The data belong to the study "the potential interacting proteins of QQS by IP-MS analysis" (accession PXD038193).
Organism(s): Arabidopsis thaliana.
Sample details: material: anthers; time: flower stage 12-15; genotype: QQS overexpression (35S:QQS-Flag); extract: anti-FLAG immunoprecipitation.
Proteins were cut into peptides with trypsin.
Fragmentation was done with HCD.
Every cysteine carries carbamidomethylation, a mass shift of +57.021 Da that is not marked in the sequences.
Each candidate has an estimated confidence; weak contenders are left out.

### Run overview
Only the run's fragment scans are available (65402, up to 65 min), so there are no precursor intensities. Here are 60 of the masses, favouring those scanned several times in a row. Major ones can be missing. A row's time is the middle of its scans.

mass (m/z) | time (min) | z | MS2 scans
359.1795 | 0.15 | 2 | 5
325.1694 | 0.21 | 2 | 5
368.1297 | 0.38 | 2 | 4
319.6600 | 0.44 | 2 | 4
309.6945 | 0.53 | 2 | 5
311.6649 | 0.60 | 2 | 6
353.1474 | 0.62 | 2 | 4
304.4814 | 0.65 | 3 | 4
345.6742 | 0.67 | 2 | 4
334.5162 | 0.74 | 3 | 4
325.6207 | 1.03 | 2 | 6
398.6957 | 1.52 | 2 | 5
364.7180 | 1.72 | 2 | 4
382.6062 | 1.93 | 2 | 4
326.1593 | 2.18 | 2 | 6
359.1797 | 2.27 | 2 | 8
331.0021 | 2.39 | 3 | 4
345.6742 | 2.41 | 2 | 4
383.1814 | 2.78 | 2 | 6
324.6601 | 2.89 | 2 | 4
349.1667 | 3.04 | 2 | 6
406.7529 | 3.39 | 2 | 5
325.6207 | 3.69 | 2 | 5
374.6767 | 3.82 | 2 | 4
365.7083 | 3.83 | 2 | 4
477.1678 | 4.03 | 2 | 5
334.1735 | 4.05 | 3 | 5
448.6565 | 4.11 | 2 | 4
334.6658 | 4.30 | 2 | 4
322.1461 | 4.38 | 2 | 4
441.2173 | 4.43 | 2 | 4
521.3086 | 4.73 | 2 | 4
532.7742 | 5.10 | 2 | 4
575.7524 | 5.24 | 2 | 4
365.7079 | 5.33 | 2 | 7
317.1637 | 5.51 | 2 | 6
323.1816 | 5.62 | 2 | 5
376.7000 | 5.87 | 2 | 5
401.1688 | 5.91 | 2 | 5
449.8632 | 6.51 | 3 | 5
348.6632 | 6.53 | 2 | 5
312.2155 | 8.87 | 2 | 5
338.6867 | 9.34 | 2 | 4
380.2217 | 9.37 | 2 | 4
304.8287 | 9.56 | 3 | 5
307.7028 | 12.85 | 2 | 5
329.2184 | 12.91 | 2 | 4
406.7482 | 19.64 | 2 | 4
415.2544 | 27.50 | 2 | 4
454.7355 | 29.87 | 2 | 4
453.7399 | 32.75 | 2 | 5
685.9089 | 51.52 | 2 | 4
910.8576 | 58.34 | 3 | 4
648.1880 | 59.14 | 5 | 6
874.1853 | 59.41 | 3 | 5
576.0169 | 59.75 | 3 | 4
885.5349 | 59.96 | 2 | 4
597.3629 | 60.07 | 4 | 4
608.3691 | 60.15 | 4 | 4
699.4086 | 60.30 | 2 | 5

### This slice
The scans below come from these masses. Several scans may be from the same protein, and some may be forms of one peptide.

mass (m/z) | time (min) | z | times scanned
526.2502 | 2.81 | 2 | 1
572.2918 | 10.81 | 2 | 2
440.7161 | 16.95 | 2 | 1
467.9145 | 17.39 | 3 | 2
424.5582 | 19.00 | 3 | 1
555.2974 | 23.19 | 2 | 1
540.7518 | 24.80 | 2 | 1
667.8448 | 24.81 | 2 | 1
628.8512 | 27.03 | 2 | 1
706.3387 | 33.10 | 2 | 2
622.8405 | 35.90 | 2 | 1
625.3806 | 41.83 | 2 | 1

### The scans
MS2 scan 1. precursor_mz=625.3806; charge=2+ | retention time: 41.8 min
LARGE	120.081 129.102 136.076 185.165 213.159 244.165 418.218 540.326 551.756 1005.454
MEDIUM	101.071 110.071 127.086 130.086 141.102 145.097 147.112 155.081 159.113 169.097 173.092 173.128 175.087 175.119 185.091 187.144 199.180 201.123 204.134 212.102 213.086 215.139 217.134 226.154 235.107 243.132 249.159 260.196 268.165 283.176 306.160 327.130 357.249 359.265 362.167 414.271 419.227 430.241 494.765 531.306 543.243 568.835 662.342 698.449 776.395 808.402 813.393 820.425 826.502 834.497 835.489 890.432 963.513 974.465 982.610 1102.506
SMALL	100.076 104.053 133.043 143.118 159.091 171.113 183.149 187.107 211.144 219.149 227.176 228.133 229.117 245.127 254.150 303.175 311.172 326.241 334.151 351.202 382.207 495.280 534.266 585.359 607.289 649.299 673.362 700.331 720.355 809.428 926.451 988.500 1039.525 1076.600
First choice: IGPGVQIVELPK (0.99)
Protein: RRM domain-containing protein (C24_LOCUS15513, A0A5S9XK88)
Peaks accounted for: 101.071 imm(Q); 129.102 y1-H2O; 130.086 y1-NH3; 143.118 a2; 147.112 y1; 171.113 b2; 226.154 y2-H2O; 244.165 y2; 268.165 b3; 357.249 y3; 540.326 y10++; 568.835 y11++; 585.359 y5; 698.449 y6; 826.502 y7
Likely also present: FPDNNMLGWR (2+, m/z 625.29): 175.119 y1; 245.127 b2; 418.218 y3; 531.306 y4; 662.342 y5; 890.432 y7; 1005.454 y8; 1102.506 y9

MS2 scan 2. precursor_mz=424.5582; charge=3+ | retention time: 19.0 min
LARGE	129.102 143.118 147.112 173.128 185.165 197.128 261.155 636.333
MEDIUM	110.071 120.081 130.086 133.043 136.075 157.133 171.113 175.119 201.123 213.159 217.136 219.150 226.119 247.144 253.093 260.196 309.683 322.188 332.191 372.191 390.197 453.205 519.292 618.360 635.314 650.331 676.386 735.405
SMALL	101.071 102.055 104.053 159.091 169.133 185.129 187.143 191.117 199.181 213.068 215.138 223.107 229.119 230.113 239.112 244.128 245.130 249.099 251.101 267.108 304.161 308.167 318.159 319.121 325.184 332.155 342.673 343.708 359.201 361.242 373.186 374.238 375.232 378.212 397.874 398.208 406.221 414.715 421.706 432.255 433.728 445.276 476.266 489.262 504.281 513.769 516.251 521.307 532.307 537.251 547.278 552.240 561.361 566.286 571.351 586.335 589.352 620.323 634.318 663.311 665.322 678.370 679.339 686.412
First choice: unidentified

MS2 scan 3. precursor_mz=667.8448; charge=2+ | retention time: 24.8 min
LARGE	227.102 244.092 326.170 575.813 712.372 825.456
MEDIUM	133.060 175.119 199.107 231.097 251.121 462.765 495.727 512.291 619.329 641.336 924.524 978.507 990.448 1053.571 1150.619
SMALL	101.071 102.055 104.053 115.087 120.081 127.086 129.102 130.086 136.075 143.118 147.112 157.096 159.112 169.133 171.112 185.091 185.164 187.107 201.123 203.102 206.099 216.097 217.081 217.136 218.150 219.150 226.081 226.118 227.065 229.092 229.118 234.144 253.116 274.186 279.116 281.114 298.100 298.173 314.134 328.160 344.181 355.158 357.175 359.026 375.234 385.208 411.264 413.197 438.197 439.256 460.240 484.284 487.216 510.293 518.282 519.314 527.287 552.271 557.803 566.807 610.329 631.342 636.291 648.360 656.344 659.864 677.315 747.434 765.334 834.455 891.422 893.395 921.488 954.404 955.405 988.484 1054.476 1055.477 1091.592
First choice: DQIGSSVESTIAK (0.90)
Protein: Putative BPI/LBP family protein At1g04970 (At1g04970, Q9MAU5)
Peaks accounted for: 101.071 imm(Q); 102.055 imm(E); 129.102 y1-H2O; 130.086 y1-NH3; 147.112 y1; 201.123 y2-NH3; 216.097 a2; 218.150 y2; 226.081 b2-H2O; 227.065 b2-NH3; 244.092 b2; 357.175 b3; 519.314 y5; 610.329 y12++; 648.360 y6; 834.455 y8; 921.488 y9; 978.507 y10; 1091.592 y11

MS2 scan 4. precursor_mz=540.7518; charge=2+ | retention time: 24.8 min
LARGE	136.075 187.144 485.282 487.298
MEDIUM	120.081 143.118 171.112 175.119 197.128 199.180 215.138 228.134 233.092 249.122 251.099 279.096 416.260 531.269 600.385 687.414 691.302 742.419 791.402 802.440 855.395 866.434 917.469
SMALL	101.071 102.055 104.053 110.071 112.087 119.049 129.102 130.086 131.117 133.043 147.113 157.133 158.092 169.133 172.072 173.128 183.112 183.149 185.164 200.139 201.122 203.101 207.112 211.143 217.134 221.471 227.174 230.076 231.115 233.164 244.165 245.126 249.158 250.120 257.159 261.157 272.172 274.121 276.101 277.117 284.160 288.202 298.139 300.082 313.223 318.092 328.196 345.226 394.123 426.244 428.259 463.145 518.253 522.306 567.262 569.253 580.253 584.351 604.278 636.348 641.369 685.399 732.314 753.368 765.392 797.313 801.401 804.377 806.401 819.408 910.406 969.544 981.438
First choice: VALDDMSMAK (0.90)
Protein: Protein CROWDED NUCLEI 4 (CRWN4, Q9FLH0)
Peaks accounted for: 104.053 imm(M); 129.102 y1-H2O; 130.086 y1-NH3; 143.118 a2; 147.113 y1; 171.112 b2; 200.139 y2-H2O; 201.122 y2-NH3; 567.262 y5; 732.314 b7; 797.313 y7; 910.406 y8; 981.438 y9
Likely also present: YDDSLAAGLR (2+, m/z 540.77): 175.119 y1; 279.096 b2; 288.202 y2; 345.226 y3; 394.123 b3; 416.260 y4; 487.298 y5; 600.385 y6; 687.414 y7; 802.440 y8; 917.469 y9

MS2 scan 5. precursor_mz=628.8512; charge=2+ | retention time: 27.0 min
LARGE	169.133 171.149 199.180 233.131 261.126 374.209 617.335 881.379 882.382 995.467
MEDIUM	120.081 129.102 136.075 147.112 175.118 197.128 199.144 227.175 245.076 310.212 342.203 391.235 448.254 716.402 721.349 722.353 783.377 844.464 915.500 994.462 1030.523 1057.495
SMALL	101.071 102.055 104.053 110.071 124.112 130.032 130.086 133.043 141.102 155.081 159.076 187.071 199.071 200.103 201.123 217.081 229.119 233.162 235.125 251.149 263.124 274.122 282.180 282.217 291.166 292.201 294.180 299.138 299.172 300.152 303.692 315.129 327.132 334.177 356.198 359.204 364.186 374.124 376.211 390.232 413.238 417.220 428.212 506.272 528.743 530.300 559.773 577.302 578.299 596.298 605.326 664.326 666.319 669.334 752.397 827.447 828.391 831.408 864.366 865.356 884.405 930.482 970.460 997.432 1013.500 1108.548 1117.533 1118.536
First choice: LLDAQVSLNQR (0.99)
Protein: Protein CROWDED NUCLEI 4 (CRWN4, Q9FLH0)
Peaks accounted for: 101.071 imm(Q); 175.118 y1; 199.180 a2; 227.175 b2; 342.203 b3; 413.238 b4; 417.220 y3; 530.300 y4; 617.335 y5; 716.402 y6; 844.464 y7; 915.500 y8; 1013.500 y9-NH3; 1030.523 y9
Likely also present: VVSSMFNTVSGK (2+, m/z 628.32): 147.112 y1; 199.144 b2; 291.166 y3; 390.232 y4; 605.326 y6; 752.397 y7; 970.460 y9; 1057.495 y10

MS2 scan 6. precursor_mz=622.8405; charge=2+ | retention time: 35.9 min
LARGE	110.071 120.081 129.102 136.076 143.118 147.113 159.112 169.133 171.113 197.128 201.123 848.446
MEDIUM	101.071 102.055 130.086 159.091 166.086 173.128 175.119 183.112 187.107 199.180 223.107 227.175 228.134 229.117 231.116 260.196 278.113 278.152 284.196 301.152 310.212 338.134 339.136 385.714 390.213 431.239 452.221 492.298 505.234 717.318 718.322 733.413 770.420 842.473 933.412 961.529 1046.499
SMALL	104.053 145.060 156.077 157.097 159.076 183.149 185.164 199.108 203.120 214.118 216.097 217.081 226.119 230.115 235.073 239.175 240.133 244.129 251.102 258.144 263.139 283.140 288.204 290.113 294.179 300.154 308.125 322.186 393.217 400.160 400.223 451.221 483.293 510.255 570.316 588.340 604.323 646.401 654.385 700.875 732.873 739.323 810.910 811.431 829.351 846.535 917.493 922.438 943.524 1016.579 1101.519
First choice: EVVDTLLEQAK (0.70)
Protein: F14P13.15 protein (F14P13.15, Q9SS36), if the peptide is right
Peaks accounted for: 101.071 imm(Q); 102.055 a1; 129.102 y1-H2O; 130.086 y1-NH3; 147.113 y1; 201.123 a2; 229.117 b2; 393.217 y7-NH3++; 570.316 y5-H2O; 588.340 y5; 770.420 b7; 917.493 y8; 1016.579 y9

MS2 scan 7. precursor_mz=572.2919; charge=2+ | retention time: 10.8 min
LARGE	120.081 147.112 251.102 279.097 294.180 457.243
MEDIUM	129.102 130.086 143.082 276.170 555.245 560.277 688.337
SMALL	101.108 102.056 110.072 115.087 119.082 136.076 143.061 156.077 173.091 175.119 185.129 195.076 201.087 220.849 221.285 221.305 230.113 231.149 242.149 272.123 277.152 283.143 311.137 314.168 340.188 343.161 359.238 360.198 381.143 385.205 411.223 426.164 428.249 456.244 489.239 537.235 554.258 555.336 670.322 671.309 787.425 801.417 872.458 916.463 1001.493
First choice: AAEALQAEANR (0.99)
Protein: Protein CROWDED NUCLEI 4 (CRWN4, Q9FLH0)
Peaks accounted for: 102.056 imm(E); 115.087 a2; 143.082 b2; 175.119 y1; 272.123 b3; 343.161 b4; 360.198 y3; 428.249 a5; 456.244 b5; 489.239 y4; 560.277 y5; 670.322 y6-H2O; 671.309 y6-NH3; 688.337 y6; 801.417 y7; 872.458 y8; 1001.493 y9

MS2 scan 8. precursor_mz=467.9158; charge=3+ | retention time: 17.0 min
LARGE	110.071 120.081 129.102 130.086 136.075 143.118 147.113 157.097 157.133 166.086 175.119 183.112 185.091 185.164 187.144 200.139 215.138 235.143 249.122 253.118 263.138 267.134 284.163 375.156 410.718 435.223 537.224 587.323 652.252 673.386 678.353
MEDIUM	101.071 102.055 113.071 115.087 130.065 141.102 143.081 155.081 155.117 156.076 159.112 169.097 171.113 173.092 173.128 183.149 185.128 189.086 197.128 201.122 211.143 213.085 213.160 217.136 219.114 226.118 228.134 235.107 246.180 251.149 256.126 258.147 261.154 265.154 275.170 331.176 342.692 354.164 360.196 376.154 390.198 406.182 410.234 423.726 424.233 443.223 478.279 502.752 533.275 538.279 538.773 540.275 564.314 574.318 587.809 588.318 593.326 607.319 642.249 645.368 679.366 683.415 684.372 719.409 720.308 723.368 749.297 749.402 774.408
First choice: NLVATEEDINRK (0.90)
Protein: Protein CROWDED NUCLEI 4 (CRWN4, Q9FLH0)
Peaks accounted for: 102.055 imm(E); 129.102 y1-H2O; 130.086 y1-NH3; 147.113 y1; 200.139 a2; 228.134 b2; 443.223 y7-H2O++; 502.752 y8++; 587.809 y10++; 645.368 y5; 774.408 y6

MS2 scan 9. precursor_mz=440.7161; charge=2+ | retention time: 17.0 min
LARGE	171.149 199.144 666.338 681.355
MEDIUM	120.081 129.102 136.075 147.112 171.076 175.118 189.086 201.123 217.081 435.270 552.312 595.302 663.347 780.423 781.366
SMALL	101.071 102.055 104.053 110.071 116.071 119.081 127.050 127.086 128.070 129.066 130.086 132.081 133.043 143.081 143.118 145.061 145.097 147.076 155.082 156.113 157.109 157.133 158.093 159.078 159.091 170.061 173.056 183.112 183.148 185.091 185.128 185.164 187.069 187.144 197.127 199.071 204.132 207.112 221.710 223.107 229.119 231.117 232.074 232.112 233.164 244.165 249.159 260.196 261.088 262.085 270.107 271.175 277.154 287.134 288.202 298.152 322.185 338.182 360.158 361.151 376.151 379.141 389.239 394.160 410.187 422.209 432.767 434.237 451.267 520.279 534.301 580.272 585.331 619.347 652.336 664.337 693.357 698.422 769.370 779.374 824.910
First choice: TCVMEIK (0.90)
Protein: Peptide chain release factor APG3, chloroplastic (APG3, Q8RX79)
Peaks accounted for: 102.055 imm(E); 104.053 imm(M); 129.102 y1-H2O; 130.086 y1-NH3; 133.043 imm(C(cam)); 147.112 y1; 260.196 y2; 262.085 b2; 361.151 b3; 389.239 y3; 520.279 y4; 619.347 y5; 779.374 y6
Likely also present: TDACFIR (2+, m/z 441.71): 175.118 y1; 217.081 b2; 288.202 y2; 435.270 y3; 595.302 y4; 666.338 y5; 781.366 y6

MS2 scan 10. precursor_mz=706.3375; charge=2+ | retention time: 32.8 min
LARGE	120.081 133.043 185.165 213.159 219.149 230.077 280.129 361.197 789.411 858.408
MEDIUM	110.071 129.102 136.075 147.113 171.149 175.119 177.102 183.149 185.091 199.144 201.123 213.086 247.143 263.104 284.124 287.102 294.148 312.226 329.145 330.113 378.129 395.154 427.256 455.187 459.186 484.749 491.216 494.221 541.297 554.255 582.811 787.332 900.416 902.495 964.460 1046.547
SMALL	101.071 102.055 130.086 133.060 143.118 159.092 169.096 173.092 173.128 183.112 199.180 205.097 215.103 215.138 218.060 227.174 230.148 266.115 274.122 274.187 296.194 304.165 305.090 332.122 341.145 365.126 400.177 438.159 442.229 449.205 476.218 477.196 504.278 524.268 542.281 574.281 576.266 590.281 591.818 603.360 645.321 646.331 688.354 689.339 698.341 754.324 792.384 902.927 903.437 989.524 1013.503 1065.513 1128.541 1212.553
First choice: GFCGSIGEVTEVR as its M+1 isotope (0.95)
Protein: RRM domain-containing protein (C24_LOCUS15513, A0A5S9XK88)
Peaks accounted for: 102.055 imm(E); 120.081 imm(F); 133.043 imm(C(cam)); 175.119 y1; 177.102 a2; 205.097 b2; 274.187 y2; 365.126 b3; 504.278 y4; 789.411 y7; 902.495 y8; 989.524 y9; 1046.547 y10

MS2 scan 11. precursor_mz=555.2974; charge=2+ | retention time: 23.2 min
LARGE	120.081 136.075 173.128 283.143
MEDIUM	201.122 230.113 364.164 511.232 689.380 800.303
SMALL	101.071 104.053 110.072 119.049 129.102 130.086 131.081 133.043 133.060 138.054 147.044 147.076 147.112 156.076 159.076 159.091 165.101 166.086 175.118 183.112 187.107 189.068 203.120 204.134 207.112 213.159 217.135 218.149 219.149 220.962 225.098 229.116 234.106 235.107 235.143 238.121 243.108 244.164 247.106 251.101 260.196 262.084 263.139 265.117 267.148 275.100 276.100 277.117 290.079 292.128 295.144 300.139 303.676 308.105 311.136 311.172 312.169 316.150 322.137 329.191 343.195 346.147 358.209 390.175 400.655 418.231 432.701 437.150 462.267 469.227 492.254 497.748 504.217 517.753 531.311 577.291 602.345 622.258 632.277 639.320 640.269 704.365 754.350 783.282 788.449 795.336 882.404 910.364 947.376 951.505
First choice: SAYVSALAEAK (0.99)
Protein: Protein CROWDED NUCLEI 4 (CRWN4, Q9FLH0)
Peaks accounted for: 129.102 y1-H2O; 130.086 y1-NH3; 131.081 a2; 136.075 imm(Y); 147.112 y1; 159.076 b2; 201.122 y2-NH3; 218.149 y2; 322.137 b3; 343.195 int SALA; 418.231 y4; 531.311 y5; 602.345 y6; 689.380 y7; 788.449 y8; 951.505 y9
Likely also present: YFCEFCGK (2+, m/z 555.72): 204.134 y2; 311.136 b2; 364.164 y3; 511.232 y4; 640.269 y5; 800.303 y6; 947.376 y7

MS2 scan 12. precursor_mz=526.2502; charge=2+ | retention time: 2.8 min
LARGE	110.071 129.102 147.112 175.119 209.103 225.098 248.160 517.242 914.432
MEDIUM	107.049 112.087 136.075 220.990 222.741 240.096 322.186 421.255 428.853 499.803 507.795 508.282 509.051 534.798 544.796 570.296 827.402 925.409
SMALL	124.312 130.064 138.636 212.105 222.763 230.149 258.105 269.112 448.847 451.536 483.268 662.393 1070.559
First choice: unknown

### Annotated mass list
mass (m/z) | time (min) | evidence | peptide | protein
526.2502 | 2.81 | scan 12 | unlabelled | -
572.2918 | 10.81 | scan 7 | AAEALQAEANR | CRWN4
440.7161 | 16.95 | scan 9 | TCVMEIK | APG3
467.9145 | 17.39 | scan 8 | NLVATEEDINRK | CRWN4
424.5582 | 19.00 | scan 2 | unlabelled | -
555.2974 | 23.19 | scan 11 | SAYVSALAEAK | CRWN4
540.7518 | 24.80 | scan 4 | VALDDMSMAK | CRWN4
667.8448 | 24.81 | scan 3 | DQIGSSVESTIAK | At1g04970
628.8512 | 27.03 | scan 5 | LLDAQVSLNQR | CRWN4
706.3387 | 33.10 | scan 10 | GFCGSIGEVTEVR as its M+1 isotope | RRM domain-containing protein (A0A5S9XK88)
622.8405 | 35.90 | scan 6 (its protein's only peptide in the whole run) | EVVDTLLEQAK (uncertain) | F14P13.15, if the peptide is right (rests on one peptide)
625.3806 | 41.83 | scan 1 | IGPGVQIVELPK | RRM domain-containing protein (A0A5S9XK88)

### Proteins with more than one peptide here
- Scans 1 and 10: 2 peptides of RRM domain-containing protein (C24_LOCUS15513, A0A5S9XK88). These scans cover residues 111-123 and 196-207 of its 472 residues.
- Scans 4, 5, 7, 8 and 11: 5 peptides of Protein CROWDED NUCLEI 4 (CRWN4, Q9FLH0). These scans cover residues 113-123, 188-198, 256-266, 436-447 and 746-755 of its 1010 residues.